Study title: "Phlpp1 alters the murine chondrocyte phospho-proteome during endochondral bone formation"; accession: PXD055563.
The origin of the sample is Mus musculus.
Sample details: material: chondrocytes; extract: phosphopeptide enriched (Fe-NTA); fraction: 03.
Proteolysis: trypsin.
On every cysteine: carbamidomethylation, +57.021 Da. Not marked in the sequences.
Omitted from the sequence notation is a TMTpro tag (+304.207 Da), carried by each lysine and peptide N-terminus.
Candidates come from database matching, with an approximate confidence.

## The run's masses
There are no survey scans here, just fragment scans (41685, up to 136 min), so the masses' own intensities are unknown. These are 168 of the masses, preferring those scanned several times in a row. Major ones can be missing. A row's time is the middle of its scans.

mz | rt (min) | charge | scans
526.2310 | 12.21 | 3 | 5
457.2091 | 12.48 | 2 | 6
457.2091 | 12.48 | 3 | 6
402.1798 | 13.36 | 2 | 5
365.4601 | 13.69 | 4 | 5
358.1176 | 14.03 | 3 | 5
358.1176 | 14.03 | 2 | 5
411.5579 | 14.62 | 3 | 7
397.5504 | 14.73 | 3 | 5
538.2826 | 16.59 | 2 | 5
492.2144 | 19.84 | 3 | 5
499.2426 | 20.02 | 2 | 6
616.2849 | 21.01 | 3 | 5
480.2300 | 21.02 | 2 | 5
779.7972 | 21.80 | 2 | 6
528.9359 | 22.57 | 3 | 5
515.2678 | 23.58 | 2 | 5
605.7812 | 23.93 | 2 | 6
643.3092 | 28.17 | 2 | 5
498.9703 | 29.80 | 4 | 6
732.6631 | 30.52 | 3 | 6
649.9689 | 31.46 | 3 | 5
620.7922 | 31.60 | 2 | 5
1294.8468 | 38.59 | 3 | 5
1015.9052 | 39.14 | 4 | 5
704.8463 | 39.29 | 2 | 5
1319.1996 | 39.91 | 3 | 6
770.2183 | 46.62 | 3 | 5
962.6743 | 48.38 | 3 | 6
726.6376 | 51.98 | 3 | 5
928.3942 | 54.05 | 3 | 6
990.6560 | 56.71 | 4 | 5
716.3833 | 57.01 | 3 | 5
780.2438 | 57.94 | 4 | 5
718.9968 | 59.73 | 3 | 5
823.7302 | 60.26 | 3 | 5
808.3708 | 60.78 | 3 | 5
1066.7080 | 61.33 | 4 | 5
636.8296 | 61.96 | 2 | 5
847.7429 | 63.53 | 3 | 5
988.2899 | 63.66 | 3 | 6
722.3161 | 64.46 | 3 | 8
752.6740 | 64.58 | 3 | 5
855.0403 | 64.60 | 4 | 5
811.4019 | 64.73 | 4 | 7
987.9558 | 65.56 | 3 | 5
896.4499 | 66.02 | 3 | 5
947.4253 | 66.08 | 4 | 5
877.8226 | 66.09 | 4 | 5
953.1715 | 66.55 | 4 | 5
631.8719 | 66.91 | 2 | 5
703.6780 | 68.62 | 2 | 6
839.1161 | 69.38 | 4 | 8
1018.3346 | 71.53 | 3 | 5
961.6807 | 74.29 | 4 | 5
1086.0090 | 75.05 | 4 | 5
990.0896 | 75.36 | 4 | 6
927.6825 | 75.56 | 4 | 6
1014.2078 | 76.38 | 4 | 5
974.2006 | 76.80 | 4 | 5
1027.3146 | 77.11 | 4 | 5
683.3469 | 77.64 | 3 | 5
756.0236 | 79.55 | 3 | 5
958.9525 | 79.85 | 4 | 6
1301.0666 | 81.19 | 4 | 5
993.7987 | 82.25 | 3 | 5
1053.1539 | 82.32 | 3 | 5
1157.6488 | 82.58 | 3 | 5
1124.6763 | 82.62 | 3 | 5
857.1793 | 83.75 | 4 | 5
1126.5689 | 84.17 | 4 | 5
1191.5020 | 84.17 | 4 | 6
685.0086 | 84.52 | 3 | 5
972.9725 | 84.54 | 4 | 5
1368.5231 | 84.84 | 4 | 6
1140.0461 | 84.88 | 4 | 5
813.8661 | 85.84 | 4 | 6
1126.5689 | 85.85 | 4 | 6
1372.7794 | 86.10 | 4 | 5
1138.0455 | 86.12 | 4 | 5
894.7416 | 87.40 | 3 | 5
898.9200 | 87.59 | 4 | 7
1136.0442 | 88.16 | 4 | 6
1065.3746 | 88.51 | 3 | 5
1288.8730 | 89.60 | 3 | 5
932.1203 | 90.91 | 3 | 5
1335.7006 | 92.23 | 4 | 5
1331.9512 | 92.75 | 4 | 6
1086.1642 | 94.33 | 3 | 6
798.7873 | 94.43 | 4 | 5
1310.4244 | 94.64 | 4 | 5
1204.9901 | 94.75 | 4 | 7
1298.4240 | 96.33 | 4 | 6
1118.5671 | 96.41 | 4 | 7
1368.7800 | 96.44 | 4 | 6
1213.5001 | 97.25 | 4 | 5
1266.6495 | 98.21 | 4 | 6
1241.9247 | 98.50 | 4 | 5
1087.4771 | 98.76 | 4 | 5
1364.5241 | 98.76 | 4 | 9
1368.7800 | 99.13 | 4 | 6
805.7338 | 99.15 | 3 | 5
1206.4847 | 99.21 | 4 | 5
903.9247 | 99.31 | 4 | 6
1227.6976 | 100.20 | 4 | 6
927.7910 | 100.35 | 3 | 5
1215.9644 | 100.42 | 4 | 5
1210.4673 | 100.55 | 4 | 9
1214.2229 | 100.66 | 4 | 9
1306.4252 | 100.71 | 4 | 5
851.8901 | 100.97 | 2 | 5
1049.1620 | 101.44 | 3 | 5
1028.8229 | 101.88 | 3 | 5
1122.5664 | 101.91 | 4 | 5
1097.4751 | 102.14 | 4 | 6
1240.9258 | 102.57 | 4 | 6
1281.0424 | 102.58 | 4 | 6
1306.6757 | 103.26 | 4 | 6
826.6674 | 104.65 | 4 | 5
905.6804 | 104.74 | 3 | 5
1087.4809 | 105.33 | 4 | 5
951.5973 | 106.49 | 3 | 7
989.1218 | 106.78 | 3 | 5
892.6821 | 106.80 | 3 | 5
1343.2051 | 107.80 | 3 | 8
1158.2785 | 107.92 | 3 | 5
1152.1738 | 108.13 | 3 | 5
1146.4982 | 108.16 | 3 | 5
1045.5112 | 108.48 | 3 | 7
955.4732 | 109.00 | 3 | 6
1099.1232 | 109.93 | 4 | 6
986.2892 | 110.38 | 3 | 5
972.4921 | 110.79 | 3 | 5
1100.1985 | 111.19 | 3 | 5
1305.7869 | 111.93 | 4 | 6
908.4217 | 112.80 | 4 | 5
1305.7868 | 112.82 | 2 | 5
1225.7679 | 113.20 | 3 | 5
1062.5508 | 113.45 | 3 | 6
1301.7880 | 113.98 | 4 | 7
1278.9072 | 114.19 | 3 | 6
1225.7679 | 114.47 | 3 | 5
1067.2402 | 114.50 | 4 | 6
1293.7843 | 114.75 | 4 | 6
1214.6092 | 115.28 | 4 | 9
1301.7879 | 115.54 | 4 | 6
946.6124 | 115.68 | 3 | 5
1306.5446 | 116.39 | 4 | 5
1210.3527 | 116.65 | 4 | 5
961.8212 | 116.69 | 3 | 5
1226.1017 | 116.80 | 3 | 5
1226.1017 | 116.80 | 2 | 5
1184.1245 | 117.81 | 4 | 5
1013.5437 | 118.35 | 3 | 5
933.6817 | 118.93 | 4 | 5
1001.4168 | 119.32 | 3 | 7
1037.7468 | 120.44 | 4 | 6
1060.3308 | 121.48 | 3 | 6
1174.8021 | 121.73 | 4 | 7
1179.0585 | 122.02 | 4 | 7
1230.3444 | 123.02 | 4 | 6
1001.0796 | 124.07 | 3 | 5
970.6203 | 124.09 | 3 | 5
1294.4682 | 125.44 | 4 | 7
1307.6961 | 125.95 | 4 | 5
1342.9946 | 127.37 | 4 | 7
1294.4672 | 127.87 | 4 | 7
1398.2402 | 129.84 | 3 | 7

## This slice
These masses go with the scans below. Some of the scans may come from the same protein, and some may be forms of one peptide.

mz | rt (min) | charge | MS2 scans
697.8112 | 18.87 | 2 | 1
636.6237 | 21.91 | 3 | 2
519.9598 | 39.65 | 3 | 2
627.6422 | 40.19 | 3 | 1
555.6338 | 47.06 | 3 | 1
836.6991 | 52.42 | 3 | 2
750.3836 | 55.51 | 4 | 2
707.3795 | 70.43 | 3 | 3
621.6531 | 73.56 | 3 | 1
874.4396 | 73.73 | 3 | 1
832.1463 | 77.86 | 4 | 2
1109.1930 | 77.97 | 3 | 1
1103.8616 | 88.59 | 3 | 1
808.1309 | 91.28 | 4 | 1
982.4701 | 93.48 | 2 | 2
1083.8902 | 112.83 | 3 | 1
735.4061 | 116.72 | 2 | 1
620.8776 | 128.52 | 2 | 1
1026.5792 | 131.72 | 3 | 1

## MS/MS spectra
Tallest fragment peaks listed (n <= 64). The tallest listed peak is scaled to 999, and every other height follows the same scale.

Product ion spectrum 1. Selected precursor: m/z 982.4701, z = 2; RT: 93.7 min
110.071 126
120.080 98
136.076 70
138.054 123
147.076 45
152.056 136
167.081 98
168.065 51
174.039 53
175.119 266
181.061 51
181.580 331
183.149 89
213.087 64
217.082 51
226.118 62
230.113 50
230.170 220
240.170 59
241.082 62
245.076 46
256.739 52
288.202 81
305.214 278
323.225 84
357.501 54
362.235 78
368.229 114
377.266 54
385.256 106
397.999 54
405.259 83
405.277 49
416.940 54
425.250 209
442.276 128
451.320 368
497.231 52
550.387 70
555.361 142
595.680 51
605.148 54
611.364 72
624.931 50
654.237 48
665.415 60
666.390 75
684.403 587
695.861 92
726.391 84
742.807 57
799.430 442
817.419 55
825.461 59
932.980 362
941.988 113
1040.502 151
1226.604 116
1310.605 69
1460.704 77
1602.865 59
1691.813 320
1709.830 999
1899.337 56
Peak assignments:
- 175.119: y1
- 288.202: y2
- 385.256: y3
- 442.276: y4
- 555.361: y5
- 684.403: y6
- 799.430: y7
- 368.229: y3-NH3
- 425.250: y4-NH3
- 666.390: y6-H2O
- 1040.502: y10-H3PO4
- 1226.604: y12-H3PO4
- 1460.704: y14-H3PO4
- 120.080: F immonium
- 305.214: whole tag
Peptide matches: {"TSFSVGS[Phospho]DDELGPIR": "toss-up, 55%", "TSFS[Phospho]VGSDDELGPIR": "toss-up, 40%", "TS[Phospho]FSVGSDDELGPIR": "long shot, 5%"}
Same sequence; the site is what is uncertain.
Protein: Rho GTPase-activating protein 35 (Arhgap35, Q91YM2)

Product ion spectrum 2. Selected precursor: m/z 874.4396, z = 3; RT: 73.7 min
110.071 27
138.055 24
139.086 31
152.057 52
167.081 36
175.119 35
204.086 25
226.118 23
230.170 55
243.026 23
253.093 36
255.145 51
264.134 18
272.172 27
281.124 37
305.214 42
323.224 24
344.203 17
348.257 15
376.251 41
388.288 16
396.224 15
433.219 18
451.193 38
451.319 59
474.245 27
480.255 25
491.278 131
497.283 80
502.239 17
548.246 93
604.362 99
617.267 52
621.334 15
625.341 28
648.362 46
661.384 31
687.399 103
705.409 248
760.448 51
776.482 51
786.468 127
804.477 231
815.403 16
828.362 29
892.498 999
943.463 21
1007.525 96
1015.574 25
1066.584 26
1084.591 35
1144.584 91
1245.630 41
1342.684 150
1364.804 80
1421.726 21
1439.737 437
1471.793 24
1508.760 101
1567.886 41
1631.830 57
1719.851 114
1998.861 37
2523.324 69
Peak assignments:
- 175.119: y1
- 272.172: y2
- 497.283: y4
- 625.341: y5
- 892.498: y8
- 1007.525: y9
- 1144.584: y10
- 1245.630: y11
- 1342.684: y12
- 1439.737: y13
- 376.251: b1
- 491.278: b2
- 604.362: b3
- 705.409: b4
- 804.477: b5
- 1015.574: b7
- 255.145: y2-NH3
- 480.255: y4-NH3
- 1421.726: y13-H2O
- 1508.760: y14-H3PO4
- 1719.851: y16-H3PO4
- 687.399: b4-H2O
- 786.468: b5-H2O
- 1084.591: b8-H3PO4
- 1631.830: b13-H3PO4
- 348.257: a1
- 776.482: a5
- 226.118: internal QP
- 253.093: internal HD
- 396.224: internal PGLQ
- 433.219: internal PPTH
- 451.193: internal PTHD
- 548.246: internal PPTHD
- 621.334: internal PGLQPQ
- 110.071: H immonium
- 305.214: whole tag
Peptide matches: {"ADLTVPNS[Phospho]PPTHDPGLQPQPR": "near certain, 99%"}
Protein: Uncharacterized protein (Q8C913)

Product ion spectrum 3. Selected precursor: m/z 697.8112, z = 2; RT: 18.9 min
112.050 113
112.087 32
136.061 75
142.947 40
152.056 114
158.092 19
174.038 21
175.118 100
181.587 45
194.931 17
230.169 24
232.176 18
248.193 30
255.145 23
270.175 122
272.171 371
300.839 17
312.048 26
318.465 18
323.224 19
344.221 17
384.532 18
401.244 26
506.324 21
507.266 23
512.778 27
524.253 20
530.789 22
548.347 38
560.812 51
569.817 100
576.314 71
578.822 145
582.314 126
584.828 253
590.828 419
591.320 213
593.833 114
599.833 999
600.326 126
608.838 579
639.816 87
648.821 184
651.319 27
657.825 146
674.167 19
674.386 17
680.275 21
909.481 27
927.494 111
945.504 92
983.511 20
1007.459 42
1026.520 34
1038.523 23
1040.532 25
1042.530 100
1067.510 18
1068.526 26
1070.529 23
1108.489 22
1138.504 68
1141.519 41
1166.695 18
Peak assignments:
- 175.118: y1
- 272.171: y2
- 680.275: y6
- 548.347: b2
- 158.092: y1-NH3
- 255.145: y2-NH3
- 674.386: b4-H3PO4
- 648.821: parent-H3PO4^2
- 112.087: R-NH3 immonium
Peptide matches: {"SRS[Phospho]GPSS[Phospho]PR": "likely, 70%", "S[Phospho]RSGPSS[Phospho]PR": "long shot, 15%"}
Same sequence; the site is what is uncertain.
Protein: Pleckstrin homology domain-containing family H member 2 (Plekhh2, Q8C115), if the peptide is right

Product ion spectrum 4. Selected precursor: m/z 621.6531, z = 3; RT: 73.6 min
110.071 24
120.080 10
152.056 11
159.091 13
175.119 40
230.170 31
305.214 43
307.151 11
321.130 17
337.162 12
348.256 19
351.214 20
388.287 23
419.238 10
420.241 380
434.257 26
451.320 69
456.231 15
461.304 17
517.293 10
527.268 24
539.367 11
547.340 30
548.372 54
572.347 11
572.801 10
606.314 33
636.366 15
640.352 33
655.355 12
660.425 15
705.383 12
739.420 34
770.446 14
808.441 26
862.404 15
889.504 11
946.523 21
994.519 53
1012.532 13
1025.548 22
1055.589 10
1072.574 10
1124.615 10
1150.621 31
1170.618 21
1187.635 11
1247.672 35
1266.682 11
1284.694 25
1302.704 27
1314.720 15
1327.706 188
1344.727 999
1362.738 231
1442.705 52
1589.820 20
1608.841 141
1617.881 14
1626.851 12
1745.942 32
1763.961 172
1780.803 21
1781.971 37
Peak assignments:
- 175.119: y1
- 456.231: y4
- 527.268: y5
- 640.352: y6
- 739.420: y7
- 1442.705: y12
- 420.241: b1
- 517.293: b2
- 770.446: b4
- 808.441: y8-H3PO4
- 994.519: y9-H3PO4
- 1150.621: y10-H3PO4
- 1247.672: y11-H3PO4
- 1344.727: y12-H3PO4
- 1025.548: b6-H3PO4
- 1124.615: b7-H3PO4
- 351.214: internal PPR
- 110.071: H immonium
- 159.091: W immonium
- 305.214: whole tag
Peptide matches: {"DPPRWS[Phospho]VLAGHSR at M+1": "near certain, 99%"}
Protein: Talin-1 (Tln1, P26039)

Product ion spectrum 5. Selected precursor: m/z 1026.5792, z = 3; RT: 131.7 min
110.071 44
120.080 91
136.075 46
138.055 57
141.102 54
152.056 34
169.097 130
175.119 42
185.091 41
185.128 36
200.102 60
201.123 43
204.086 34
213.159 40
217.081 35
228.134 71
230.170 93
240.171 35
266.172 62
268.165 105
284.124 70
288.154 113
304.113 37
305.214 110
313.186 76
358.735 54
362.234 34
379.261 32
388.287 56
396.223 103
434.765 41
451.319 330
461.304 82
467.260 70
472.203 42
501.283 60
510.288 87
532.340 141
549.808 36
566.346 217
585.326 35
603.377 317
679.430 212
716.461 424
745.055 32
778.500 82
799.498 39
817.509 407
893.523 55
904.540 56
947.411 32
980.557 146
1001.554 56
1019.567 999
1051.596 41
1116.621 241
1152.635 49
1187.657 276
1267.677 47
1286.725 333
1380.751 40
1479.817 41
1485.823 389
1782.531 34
Peak assignments:
- 451.319: y1
- 566.346: y2
- 679.430: y3
- 778.500: y4
- 893.523: y5
- 980.557: y6
- 1051.596: y7
- 1152.635: y8
- 1267.677: y9
- 1380.751: y10
- 1479.817: y11
- 362.234: b1
- 461.304: b2
- 532.340: b3
- 603.377: b4
- 716.461: b5
- 817.509: b6
- 904.540: b7
- 1019.567: b8
- 1116.621: b9
- 1187.657: b10
- 1286.725: b11
- 1485.823: b13
- 799.498: b6-H2O
- 1001.554: b8-H2O
- 141.102: internal PA-CO
- 169.097: internal PA
- 185.128: internal AL
- 200.102: internal QA
- 213.159: internal IV
- 217.081: internal DT
- 228.134: internal VQ
- 268.165: internal PAV
- 284.124: internal DPA
- 304.113: internal TSD
- 313.186: internal QAI
- 396.223: internal PAVQ
- 467.260: internal PAVQA
- 305.214: whole tag
Peptide matches: {"GVAALTSDPAVQAIVLDTASDVLDK": "near certain, 99%"}
Protein: Talin-1 (Tln1, P26039)

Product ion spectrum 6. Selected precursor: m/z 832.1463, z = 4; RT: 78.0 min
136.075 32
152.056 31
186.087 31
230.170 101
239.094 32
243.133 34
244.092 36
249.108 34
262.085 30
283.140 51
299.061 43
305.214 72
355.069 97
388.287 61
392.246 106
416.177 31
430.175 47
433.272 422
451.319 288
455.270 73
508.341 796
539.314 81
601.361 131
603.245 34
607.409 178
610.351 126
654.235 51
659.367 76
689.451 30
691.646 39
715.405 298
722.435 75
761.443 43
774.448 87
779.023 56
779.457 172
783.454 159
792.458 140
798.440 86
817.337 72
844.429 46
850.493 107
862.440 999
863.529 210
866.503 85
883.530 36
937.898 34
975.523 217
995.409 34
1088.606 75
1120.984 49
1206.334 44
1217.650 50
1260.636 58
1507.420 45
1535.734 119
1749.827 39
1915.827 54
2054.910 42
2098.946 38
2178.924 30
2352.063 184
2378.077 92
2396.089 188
Peak assignments:
- 451.319: y1
- 508.341: y2
- 607.409: y3
- 722.435: y4
- 779.457: y5
- 850.493: y6
- 433.272: b1
- 601.361: b3
- 715.405: b4
- 862.440: b5
- 975.523: b6
- 1088.606: b7
- 1217.650: b8
- 761.443: y5-H2O
- 798.440: b5-CH4SO
- 844.429: b5-H2O
- 2378.077: b19-H3PO4
- 186.087: internal AN
- 243.133: internal LE
- 244.092: internal AGD
- 262.085: internal NM[Oxidation]
- 283.140: internal PAN
- 416.177: internal ETGQ
- 430.175: internal PANM[Oxidation]
- 305.214: whole tag
Peptide matches: {"QPANM[Oxidation]ILETGQESETTS[Phospho]EEAGDVGK": "long shot, 25%", "QPANM[Oxidation]ILETGQES[Phospho]ETTSEEAGDVGK": "long shot, 25%", "QPANM[Oxidation]ILETGQESETT[Phospho]SEEAGDVGK": "long shot, 15%", "QPANM[Oxidation]ILETGQESET[Phospho]TSEEAGDVGK": "long shot, 15%"}
Same sequence; the site is what is uncertain.
Protein: Transport and Golgi organization protein 1 homolog (Mia3, Q8BI84)

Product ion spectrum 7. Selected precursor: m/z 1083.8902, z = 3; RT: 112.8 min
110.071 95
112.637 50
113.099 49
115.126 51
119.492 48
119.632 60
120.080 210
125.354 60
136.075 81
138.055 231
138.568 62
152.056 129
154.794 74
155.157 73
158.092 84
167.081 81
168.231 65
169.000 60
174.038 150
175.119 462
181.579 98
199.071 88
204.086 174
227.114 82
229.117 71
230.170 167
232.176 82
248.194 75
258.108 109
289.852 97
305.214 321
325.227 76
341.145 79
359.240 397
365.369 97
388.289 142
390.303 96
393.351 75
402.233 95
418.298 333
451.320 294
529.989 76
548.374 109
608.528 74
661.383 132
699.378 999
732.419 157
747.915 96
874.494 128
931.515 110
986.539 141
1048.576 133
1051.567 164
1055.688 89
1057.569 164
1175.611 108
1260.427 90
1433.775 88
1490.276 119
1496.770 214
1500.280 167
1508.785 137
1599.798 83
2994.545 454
Peak assignments:
- 175.119: y1
- 359.240: y3
- 699.378: y6
- 418.298: b1
- 661.383: b3
- 732.419: b4
- 874.494: b6
- 931.515: b7
- 158.092: y1-NH3
- 390.303: a1
- 341.145: internal PQD
- 305.214: whole tag
Peptide matches: {"LNEAAAGLNQAATELVQASRGT[Phospho]PQDLAR": "toss-up, 60%", "LNEAAAGLNQAATELVQAS[Phospho]RGTPQDLAR": "long shot, 20%", "LNEAAAGLNQAAT[Phospho]ELVQASRGTPQDLAR": "long shot, 10%"}
Same sequence; the site is what is uncertain.
Protein: Talin-1 (Tln1, P26039)

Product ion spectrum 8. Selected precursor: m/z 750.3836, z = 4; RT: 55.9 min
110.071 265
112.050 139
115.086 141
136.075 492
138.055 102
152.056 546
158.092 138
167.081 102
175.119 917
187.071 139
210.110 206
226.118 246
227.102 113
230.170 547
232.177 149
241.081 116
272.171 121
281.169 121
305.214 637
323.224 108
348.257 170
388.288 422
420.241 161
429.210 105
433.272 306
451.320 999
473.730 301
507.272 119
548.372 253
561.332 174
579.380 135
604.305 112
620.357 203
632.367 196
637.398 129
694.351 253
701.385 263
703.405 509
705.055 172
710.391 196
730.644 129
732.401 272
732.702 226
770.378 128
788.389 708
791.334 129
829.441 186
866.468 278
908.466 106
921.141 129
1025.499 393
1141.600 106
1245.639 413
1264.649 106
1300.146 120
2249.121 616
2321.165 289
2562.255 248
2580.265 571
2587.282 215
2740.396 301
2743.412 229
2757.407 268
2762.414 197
Peak assignments:
- 175.119: y1
- 604.305: y5
- 788.389: y7
- 420.241: b1
- 507.272: b2
- 620.357: b3
- 158.092: y1-NH3
- 770.378: y7-H2O
- 429.210: y8-H3PO4^2
- 1025.499: y10-H3PO4
- 829.441: y13-H3PO4^2
- 2562.255: y21-NH3
- 305.214: whole tag
Peptide matches: {"DSLPSGPREEAKPAS[Phospho]PSSVQDR": "very likely, 90%"}
Protein: Transport and Golgi organization protein 1 homolog (Mia3, Q8BI84)

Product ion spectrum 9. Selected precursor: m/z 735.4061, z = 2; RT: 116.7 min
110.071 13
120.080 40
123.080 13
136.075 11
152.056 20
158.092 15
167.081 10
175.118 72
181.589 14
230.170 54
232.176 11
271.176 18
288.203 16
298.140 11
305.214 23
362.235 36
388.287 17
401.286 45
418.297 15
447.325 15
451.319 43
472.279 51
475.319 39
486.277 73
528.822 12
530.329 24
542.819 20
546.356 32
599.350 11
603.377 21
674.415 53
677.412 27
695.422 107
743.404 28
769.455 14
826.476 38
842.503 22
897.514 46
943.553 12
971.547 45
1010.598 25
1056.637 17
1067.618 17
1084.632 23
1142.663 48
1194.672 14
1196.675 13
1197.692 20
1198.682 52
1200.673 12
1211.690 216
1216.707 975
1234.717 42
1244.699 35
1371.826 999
Peak assignments:
- 175.118: y1
- 288.203: y2
- 401.286: y3
- 530.329: y4
- 362.235: b1
- 475.319: b2
- 546.356: b3
- 603.377: b4
- 674.415: b5
- 158.092: y1-NH3
- 271.176: y2-NH3
- 599.350: y5-H3PO4
- 769.455: y7-H3PO4
- 826.476: y8-H3PO4
- 897.514: y9-H3PO4
- 1010.598: y10-H3PO4
- 842.503: b7-H3PO4
- 971.547: b8-H3PO4
- 1084.632: b9-H3PO4
- 447.325: a2
- 305.214: whole tag
Peptide matches: {"GLAGAVS[Phospho]ELLR": "near certain, 99%"}
Protein: Talin-1 (Tln1, P26039)

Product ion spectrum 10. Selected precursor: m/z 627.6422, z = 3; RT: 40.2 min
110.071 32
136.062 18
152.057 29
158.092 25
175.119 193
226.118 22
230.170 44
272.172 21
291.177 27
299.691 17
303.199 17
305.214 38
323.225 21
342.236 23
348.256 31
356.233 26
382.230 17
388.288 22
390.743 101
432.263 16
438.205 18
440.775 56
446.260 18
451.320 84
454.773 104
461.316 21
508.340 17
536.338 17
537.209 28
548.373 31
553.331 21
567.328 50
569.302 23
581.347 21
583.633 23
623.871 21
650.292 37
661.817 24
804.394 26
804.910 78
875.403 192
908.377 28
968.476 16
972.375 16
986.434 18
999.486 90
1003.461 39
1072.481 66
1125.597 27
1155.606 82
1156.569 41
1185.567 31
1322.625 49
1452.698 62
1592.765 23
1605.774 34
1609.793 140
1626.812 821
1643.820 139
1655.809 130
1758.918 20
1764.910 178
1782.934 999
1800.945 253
Peak assignments:
- 175.119: y1
- 537.209: y4
- 650.292: y5
- 875.403: y7
- 438.205: y7^2
- 1003.461: y8
- 461.316: b1
- 299.691: b2^2
- 356.233: b3^2
- 158.092: y1-NH3
- 986.434: y8-NH3
- 1072.481: y9-H3PO4
- 1185.567: y10-H3PO4
- 1322.625: y11-H3PO4
- 661.817: y11-H3PO4^2
- 581.347: b2-NH3
- 291.177: b2-NH3^2
- 390.743: b4-H3PO4^2
- 454.773: b5-H3PO4^2
- 567.328: b7-H3PO4^2
- 623.871: b8-H3PO4^2
- 804.910: b11-H3PO4^2
- 110.071: H immonium
- 305.214: whole tag
Peptide matches: {"RHLS[Phospho]QPQLCSDR": "near certain, 99%"}
Protein: Pleckstrin homology domain-containing family H member 2 (Plekhh2, Q8C115)

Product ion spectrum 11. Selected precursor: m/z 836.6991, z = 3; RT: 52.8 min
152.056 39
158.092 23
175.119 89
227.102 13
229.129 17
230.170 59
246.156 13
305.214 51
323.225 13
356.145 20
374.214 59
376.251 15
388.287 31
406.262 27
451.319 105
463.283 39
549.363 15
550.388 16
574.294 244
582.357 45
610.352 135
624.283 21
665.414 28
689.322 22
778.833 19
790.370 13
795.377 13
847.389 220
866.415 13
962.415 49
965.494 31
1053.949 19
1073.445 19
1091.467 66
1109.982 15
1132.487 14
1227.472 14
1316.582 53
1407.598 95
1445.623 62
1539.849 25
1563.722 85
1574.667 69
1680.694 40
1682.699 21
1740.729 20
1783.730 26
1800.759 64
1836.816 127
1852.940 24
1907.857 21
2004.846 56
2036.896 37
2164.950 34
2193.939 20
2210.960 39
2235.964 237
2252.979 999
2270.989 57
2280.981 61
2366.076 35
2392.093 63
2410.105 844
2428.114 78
Peak assignments:
- 175.119: y1
- 246.156: y2
- 374.214: y3
- 574.294: y5
- 689.322: y6
- 790.370: y7
- 847.389: y8
- 962.415: y9
- 1091.467: y10
- 624.283: y11^2
- 406.262: b1
- 463.283: b2
- 610.352: b3
- 965.494: b6
- 158.092: y1-NH3
- 229.129: y2-NH3
- 1073.445: y10-H2O
- 1316.582: y12-H3PO4
- 1445.623: y13-H3PO4
- 1574.667: y14-H3PO4
- 1800.759: y16-H3PO4
- 2004.846: y18-H3PO4
- 1563.722: b11-H3PO4
- 1836.816: b14-H3PO4
- 1907.857: b15-H3PO4
- 2036.896: b16-H3PO4
- 2164.950: b17-H3PO4
- 582.357: a3
- 227.102: internal PE
- 356.145: internal PEE
- 305.214: whole tag
Peptide matches: {"TGFPEEES[Phospho]REDGTDAEQAR": "near certain, 99%"}
Protein: Transport and Golgi organization protein 1 homolog (Mia3, Q8BI84)

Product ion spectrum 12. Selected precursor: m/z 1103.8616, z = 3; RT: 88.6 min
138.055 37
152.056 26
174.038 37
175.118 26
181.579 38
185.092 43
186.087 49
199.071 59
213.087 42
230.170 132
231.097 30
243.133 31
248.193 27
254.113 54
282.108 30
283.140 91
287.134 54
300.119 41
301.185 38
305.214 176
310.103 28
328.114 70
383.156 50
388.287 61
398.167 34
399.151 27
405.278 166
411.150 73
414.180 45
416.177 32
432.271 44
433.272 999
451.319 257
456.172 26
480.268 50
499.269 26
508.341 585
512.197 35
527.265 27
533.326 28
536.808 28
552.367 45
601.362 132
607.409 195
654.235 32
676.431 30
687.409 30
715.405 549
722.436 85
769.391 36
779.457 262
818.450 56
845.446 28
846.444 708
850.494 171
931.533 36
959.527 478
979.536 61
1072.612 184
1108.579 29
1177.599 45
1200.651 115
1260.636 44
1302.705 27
Peak assignments:
- 451.319: y1
- 508.341: y2
- 607.409: y3
- 722.436: y4
- 779.457: y5
- 850.494: y6
- 979.536: y7
- 1108.579: y8
- 433.272: b1
- 601.362: b3
- 715.405: b4
- 846.444: b5
- 959.527: b6
- 1072.612: b7
- 1302.705: b9
- 1177.599: y9-H3PO4
- 405.278: a1
- 687.409: a4
- 818.450: a5
- 931.533: a6
- 186.087: internal AN
- 213.087: internal ET-H2O
- 231.097: internal ET
- 243.133: internal LE
- 283.140: internal PAN
- 287.134: internal TGQ
- 414.180: internal PANM
- 416.177: internal ETGQ
- 527.265: internal PANMI
- 305.214: whole tag
Peptide matches: {"QPANMILETGQESETTS[Phospho]EEAGDVGK": "likely, 70%", "QPANMILETGQES[Phospho]ETTSEEAGDVGK": "long shot, 10%", "QPANMILETGQESET[Phospho]TSEEAGDVGK": "long shot, 10%", "QPANMILETGQESETT[Phospho]SEEAGDVGK": "long shot, 5%"}
Same sequence; the site is what is uncertain.
Protein: Transport and Golgi organization protein 1 homolog (Mia3, Q8BI84)

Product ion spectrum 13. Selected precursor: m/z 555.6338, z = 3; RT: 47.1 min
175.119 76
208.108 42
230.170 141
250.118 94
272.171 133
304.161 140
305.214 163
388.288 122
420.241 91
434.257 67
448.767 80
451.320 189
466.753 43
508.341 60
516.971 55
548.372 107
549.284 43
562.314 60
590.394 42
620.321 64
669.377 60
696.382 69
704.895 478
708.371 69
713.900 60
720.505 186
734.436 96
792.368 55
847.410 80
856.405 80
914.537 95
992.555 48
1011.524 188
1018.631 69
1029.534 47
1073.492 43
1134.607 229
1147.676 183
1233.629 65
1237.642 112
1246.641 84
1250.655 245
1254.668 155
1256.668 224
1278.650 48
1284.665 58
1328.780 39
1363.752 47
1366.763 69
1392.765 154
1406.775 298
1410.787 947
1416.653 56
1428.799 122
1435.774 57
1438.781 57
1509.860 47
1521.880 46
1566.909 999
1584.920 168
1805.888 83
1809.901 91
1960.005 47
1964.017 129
Peak assignments:
- 451.320: y1
- 720.505: y3
- 420.241: b1
- 549.284: b2
- 590.394: y2-NH3
- 1018.631: y7-H3PO4
- 1147.676: y8-H3PO4
- 847.410: b6-H3PO4
- 305.214: whole tag
Peptide matches: {"DEGTGT[Phospho]LRK": "toss-up, 55%", "DEGT[Phospho]GTLRK": "long shot, 35%"}
Same sequence; the site is what is uncertain.
Protein: Talin-1 (Tln1, P26039)

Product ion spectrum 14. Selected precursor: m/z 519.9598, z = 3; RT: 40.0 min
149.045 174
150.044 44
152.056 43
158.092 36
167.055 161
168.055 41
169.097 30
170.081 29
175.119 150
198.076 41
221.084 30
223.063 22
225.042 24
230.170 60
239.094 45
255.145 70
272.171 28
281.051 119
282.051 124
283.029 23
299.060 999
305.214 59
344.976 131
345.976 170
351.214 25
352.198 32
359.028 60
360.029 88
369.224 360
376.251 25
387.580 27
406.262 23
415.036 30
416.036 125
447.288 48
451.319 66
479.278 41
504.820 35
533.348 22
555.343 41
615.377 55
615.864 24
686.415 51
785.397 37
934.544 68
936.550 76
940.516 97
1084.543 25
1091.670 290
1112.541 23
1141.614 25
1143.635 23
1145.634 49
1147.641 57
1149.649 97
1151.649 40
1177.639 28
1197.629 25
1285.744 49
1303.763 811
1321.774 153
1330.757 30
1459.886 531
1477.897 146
Peak assignments:
- 175.119: y1
- 272.171: y2
- 369.224: y3
- 479.278: b2
- 504.820: b4^2
- 158.092: y1-NH3
- 255.145: y2-NH3
- 351.214: y3-H2O
- 352.198: y3-NH3
- 1091.670: b5-H3PO4
- 305.214: whole tag
Peptide matches: {"SSPKT[Phospho]PPR": "near certain, 99%"}
Protein: GRB2-associated-binding protein 1 (Gab1, Q9QYY0)

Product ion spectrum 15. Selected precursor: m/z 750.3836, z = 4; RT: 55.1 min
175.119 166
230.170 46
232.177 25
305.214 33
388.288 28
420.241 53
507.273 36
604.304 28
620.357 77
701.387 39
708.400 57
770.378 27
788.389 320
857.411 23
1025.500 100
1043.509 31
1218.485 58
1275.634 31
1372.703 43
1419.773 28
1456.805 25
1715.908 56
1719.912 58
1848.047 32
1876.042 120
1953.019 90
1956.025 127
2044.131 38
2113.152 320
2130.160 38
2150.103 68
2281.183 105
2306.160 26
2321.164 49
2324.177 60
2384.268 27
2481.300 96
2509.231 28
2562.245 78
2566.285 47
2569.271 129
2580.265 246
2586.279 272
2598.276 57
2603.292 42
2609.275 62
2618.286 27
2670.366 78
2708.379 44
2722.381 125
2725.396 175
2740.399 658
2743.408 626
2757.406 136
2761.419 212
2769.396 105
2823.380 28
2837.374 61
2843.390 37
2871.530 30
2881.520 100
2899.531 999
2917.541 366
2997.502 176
Same precursor as scan 8. The peaks in common include scan 8's b1, b2, b3, y1, y5 and y7.
Peak assignments:
- 175.119: y1
- 604.304: y5
- 788.389: y7
- 420.241: b1
- 507.273: b2
- 620.357: b3
- 1372.703: b10
- 1876.042: b12
- 2044.131: b14
- 770.378: y7-H2O
- 857.411: y8-H3PO4
- 1025.500: y10-H3PO4
- 2281.183: y19-H3PO4
- 2481.300: y21-H3PO4
- 2562.245: y21-NH3
- 2113.152: b15-H3PO4
- 2384.268: b18-H3PO4
- 1848.047: a12
- 305.214: whole tag
Peptide matches: {"DSLPSGPREEAKPAS[Phospho]PSSVQDR": "very likely, 90%"}
Protein: Transport and Golgi organization protein 1 homolog (Mia3, Q8BI84)

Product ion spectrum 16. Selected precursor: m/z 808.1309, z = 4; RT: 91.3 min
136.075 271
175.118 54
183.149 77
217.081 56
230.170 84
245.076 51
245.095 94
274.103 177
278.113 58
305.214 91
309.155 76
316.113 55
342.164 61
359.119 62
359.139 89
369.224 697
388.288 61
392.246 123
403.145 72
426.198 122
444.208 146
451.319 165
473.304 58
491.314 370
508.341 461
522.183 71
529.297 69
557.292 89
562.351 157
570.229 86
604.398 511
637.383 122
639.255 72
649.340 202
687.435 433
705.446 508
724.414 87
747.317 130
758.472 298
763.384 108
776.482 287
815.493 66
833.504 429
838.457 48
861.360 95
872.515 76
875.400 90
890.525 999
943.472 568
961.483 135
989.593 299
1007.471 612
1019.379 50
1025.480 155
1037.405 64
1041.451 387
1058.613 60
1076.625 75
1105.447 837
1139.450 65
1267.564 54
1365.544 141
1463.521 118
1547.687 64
Peak assignments:
- 175.118: y1
- 369.224: y3
- 747.317: y6
- 861.360: y7
- 1105.447: y9
- 392.246: b1
- 491.314: b2
- 604.398: b3
- 705.446: b4
- 776.482: b5
- 833.504: b6
- 890.525: b7
- 989.593: b8
- 1076.625: b9
- 649.340: y6-H3PO4
- 763.384: y7-H3PO4
- 1007.471: y9-H3PO4
- 1041.451: y9-CH4SO
- 473.304: b2-H2O
- 687.435: b4-H2O
- 758.472: b5-H2O
- 815.493: b6-H2O
- 872.515: b7-H2O
- 1058.613: b9-H2O
- 217.081: internal DE-CO
- 245.076: internal DE
- 245.095: internal PM[Oxidation]
- 274.103: internal SGE
- 278.113: internal NY
- 316.113: internal GEE
- 359.119: internal DEN
- 359.139: internal PM[Oxidation]N
- 403.145: internal SGEE
- 522.183: internal DENY
- 570.229: internal PM[Oxidation]NPN
- 136.075: Y immonium
- 305.214: whole tag
Peptide matches: {"SVLTAGGVSGEELDENYVPM[Oxidation]NPNS[Phospho]PPR": "near certain, 99%"}
Protein: GRB2-associated-binding protein 1 (Gab1, Q9QYY0)

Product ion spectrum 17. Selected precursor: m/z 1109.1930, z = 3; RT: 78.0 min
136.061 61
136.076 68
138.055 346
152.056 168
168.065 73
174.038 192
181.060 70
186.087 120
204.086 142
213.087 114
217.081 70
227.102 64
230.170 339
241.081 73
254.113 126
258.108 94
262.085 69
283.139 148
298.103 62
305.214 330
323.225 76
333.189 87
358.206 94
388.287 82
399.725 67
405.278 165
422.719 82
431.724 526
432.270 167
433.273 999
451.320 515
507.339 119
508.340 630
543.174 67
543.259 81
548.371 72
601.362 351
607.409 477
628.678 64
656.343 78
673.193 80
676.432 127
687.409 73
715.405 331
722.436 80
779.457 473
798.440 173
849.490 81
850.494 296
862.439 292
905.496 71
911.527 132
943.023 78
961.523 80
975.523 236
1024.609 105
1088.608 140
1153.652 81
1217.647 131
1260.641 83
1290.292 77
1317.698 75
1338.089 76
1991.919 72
Peak assignments:
- 451.320: y1
- 508.340: y2
- 607.409: y3
- 722.436: y4
- 779.457: y5
- 850.494: y6
- 433.273: b1
- 601.362: b3
- 715.405: b4
- 862.439: b5
- 975.523: b6
- 1088.608: b7
- 1217.647: b8
- 961.523: y7-H2O
- 798.440: b5-CH4SO
- 911.527: b6-CH4SO
- 1024.609: b7-CH4SO
- 1153.652: b8-CH4SO
- 405.278: a1
- 687.409: a4
- 186.087: internal AN
- 217.081: internal ES
- 258.108: internal QE
- 262.085: internal NM[Oxidation]
- 283.139: internal PAN
- 543.259: internal PANM[Oxidation]I
- 656.343: internal PANM[Oxidation]IL
- 305.214: whole tag
Peptide matches: {"QPANM[Oxidation]ILET[Phospho]GQESETTSEEAGDVGK": "long shot, 30%", "QPANM[Oxidation]ILETGQES[Phospho]ETTSEEAGDVGK": "long shot, 20%", "QPANM[Oxidation]ILETGQESETTS[Phospho]EEAGDVGK": "long shot, 20%", "QPANM[Oxidation]ILETGQESETT[Phospho]SEEAGDVGK": "long shot, 15%"}
Same sequence; the site is what is uncertain.
Protein: Transport and Golgi organization protein 1 homolog (Mia3, Q8BI84)

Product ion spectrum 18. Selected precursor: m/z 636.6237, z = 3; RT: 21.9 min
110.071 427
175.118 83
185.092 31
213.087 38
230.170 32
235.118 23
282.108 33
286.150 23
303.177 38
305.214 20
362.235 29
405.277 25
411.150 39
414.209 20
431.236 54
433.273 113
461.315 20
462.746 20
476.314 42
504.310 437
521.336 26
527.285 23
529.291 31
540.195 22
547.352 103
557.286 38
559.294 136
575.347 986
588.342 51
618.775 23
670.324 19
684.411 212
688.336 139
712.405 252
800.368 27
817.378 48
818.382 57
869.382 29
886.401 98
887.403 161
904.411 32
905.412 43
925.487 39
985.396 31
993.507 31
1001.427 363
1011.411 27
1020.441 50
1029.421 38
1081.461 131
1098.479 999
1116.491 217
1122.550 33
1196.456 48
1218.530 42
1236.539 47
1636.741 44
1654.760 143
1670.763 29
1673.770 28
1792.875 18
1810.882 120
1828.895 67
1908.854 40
Peak assignments:
- 175.118: y1
- 303.177: y2
- 431.236: y3
- 559.294: y4
- 688.336: y5
- 817.378: y6
- 1196.456: y9
- 362.235: b1
- 433.273: b2
- 504.310: b3
- 575.347: b4
- 712.405: b5
- 462.746: b7^2
- 286.150: y2-NH3
- 414.209: y3-NH3
- 670.324: y5-H2O
- 886.401: y7-H3PO4
- 1001.427: y8-H3PO4
- 1098.479: y9-H3PO4
- 993.507: b8-H3PO4
- 1122.550: b9-H3PO4
- 818.382: b13-H3PO4^2
- 405.277: a2
- 476.314: a3
- 547.352: a4
- 684.411: a5
- 185.092: internal PD-CO
- 213.087: internal PD
- 235.118: internal HP
- 110.071: H immonium
- 305.214: whole tag
Peptide matches: {"GAAAHPDS[Phospho]EEQQQR": "near certain, 99%"}
Protein: Talin-1 (Tln1, P26039)

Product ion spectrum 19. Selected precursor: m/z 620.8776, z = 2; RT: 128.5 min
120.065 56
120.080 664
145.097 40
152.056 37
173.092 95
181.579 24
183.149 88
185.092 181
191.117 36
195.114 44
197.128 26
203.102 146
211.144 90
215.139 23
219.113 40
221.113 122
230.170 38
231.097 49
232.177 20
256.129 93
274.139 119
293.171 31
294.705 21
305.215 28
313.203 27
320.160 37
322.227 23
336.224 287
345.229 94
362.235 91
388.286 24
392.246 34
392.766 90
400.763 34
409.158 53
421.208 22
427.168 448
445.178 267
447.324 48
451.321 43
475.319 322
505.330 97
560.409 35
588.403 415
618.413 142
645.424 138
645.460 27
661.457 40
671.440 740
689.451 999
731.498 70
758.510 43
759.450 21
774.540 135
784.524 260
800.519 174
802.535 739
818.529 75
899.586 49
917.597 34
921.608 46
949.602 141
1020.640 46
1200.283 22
Peak assignments:
- 120.065: y1
- 221.113: y2
- 362.235: b1
- 475.319: b2
- 588.403: b3
- 689.451: b4
- 802.535: b5
- 949.602: b6
- 1020.640: b7
- 203.102: y2-H2O
- 274.139: y3-H2O
- 421.208: y4-H2O
- 671.440: b4-H2O
- 784.524: b5-H2O
- 447.324: a2
- 560.409: a3
- 661.457: a4
- 774.540: a5
- 921.608: a6
- 145.097: internal AT-CO
- 173.092: internal AT
- 191.117: internal FA-CO
- 197.128: internal LT-H2O
- 215.139: internal LT
- 219.113: internal FA
- 320.160: internal FAT
- 120.080: F immonium
- 305.215: whole tag
Peptide matches: {"GLLTLFATT": "near certain, 99%"}
Protein: Dolichol-phosphate mannosyltransferase subunit 1 (Dpm1, O70152)

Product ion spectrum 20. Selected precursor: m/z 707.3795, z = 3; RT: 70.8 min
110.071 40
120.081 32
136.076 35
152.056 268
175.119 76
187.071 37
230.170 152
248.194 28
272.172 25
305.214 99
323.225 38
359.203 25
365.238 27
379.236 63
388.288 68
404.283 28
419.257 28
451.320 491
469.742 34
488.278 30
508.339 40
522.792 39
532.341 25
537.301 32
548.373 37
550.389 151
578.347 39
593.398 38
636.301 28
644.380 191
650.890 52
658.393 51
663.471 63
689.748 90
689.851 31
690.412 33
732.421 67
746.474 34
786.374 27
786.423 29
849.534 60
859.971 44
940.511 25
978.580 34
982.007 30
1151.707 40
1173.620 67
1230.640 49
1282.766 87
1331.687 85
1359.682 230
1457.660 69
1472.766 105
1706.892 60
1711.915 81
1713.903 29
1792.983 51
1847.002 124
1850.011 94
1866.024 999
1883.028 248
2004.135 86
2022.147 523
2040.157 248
Peak assignments:
- 451.320: y1
- 550.389: y2
- 663.471: y3
- 849.534: y5
- 978.580: y6
- 636.301: b8^2
- 1457.660: b10
- 644.380: b3-H3PO4
- 379.236: b4-H3PO4^2
- 469.742: b5-H2O^2
- 522.792: b7-H3PO4^2
- 1173.620: b8-H3PO4
- 1230.640: b9-H3PO4
- 1359.682: b10-H3PO4
- 1472.766: b11-H3PO4
- 786.423: b12-H3PO4^2
- 305.214: whole tag
Peptide matches: {"RNS[Phospho]LTGEEGELVK": "very likely, 90%", "RNSLT[Phospho]GEEGELVK": "long shot, 5%"}
Same sequence; the site is what is uncertain.
Protein: Sphingosine-1-phosphate phosphatase 1 (Sgpp1, Q9JI99)

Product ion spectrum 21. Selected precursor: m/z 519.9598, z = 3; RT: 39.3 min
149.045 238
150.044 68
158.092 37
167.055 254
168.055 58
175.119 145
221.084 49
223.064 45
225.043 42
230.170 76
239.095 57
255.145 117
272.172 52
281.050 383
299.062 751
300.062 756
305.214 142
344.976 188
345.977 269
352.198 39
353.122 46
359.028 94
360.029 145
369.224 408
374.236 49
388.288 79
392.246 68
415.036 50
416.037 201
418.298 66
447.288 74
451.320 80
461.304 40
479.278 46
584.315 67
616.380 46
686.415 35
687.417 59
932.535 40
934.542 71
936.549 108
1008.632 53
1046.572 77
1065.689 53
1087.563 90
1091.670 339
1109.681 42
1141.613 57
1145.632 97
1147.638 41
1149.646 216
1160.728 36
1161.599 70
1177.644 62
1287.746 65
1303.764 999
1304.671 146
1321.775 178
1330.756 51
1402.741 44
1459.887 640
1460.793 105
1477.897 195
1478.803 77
The same precursor as scan 14. Shared peaks include scan 14's b2, y1, y2 and y3.
Peak assignments:
- 175.119: y1
- 272.172: y2
- 369.224: y3
- 392.246: b1
- 479.278: b2
- 1008.632: b4
- 158.092: y1-NH3
- 255.145: y2-NH3
- 352.198: y3-NH3
- 1091.670: b5-H3PO4
- 305.214: whole tag
Peptide matches: {"SSPKT[Phospho]PPR": "very likely, 90%"}
Protein: GRB2-associated-binding protein 1 (Gab1, Q9QYY0)

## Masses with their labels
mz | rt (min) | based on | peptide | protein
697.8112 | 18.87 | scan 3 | SRS[Phospho]GPSS[Phospho]PR (uncertain) | Plekhh2, if the peptide is right
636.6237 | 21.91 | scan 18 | GAAAHPDS[Phospho]EEQQQR | Tln1
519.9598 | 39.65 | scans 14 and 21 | SSPKT[Phospho]PPR | Gab1
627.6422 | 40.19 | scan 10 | RHLS[Phospho]QPQLCSDR | Plekhh2
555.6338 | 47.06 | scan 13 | DEGTGT[Phospho]LRK (site uncertain) | Tln1
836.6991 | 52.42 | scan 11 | TGFPEEES[Phospho]REDGTDAEQAR | Mia3
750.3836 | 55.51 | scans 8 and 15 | DSLPSGPREEAKPAS[Phospho]PSSVQDR | Mia3
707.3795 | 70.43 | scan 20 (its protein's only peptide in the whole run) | RNS[Phospho]LTGEEGELVK (site uncertain) | Sgpp1 (rests on one peptide)
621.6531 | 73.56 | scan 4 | DPPRWS[Phospho]VLAGHSR at M+1 | Tln1
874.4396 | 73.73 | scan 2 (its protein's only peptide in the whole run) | ADLTVPNS[Phospho]PPTHDPGLQPQPR | Uncharacterized protein (Q8C913) (rests on one peptide)
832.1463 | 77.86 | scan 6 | QPANM[Oxidation]ILETGQESETTS[Phospho]EEAGDVGK (site uncertain) | Mia3
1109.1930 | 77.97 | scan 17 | QPANM[Oxidation]ILET[Phospho]GQESETTSEEAGDVGK (site uncertain) | Mia3
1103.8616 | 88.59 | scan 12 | QPANMILETGQESETTS[Phospho]EEAGDVGK (site uncertain) | Mia3
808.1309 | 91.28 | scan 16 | SVLTAGGVSGEELDENYVPM[Oxidation]NPNS[Phospho]PPR | Gab1
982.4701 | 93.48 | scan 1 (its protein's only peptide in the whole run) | TSFSVGS[Phospho]DDELGPIR (site uncertain) | Arhgap35 (rests on one peptide)
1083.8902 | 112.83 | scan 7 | LNEAAAGLNQAATELVQASRGT[Phospho]PQDLAR (site uncertain) | Tln1
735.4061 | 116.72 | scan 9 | GLAGAVS[Phospho]ELLR | Tln1
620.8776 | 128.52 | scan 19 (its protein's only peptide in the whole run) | GLLTLFATT | Dpm1 (rests on one peptide)
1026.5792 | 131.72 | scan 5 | GVAALTSDPAVQAIVLDTASDVLDK | Tln1

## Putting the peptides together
- Scans 4, 5, 7, 9, 13 and 18: 6 peptides of Talin-1 (Tln1, P26039). These scans cover residues 139-147, 614-624, 876-889, 1137-1161, 1242-1269 and 1626-1638 of its 2541 residues.
- Scans 6, 8, 11, 12, 15 and 17: 3 peptides of Transport and Golgi organization protein 1 homolog (Mia3, Q8BI84). These scans cover residues 652-670, 756-780 and 1901-1922 of its 1930 residues.
- Scans 14, 16 and 21: 2 peptides of GRB2-associated-binding protein 1 (Gab1, Q9QYY0). These scans cover residues 432-458 and 500-507 of its 695 residues.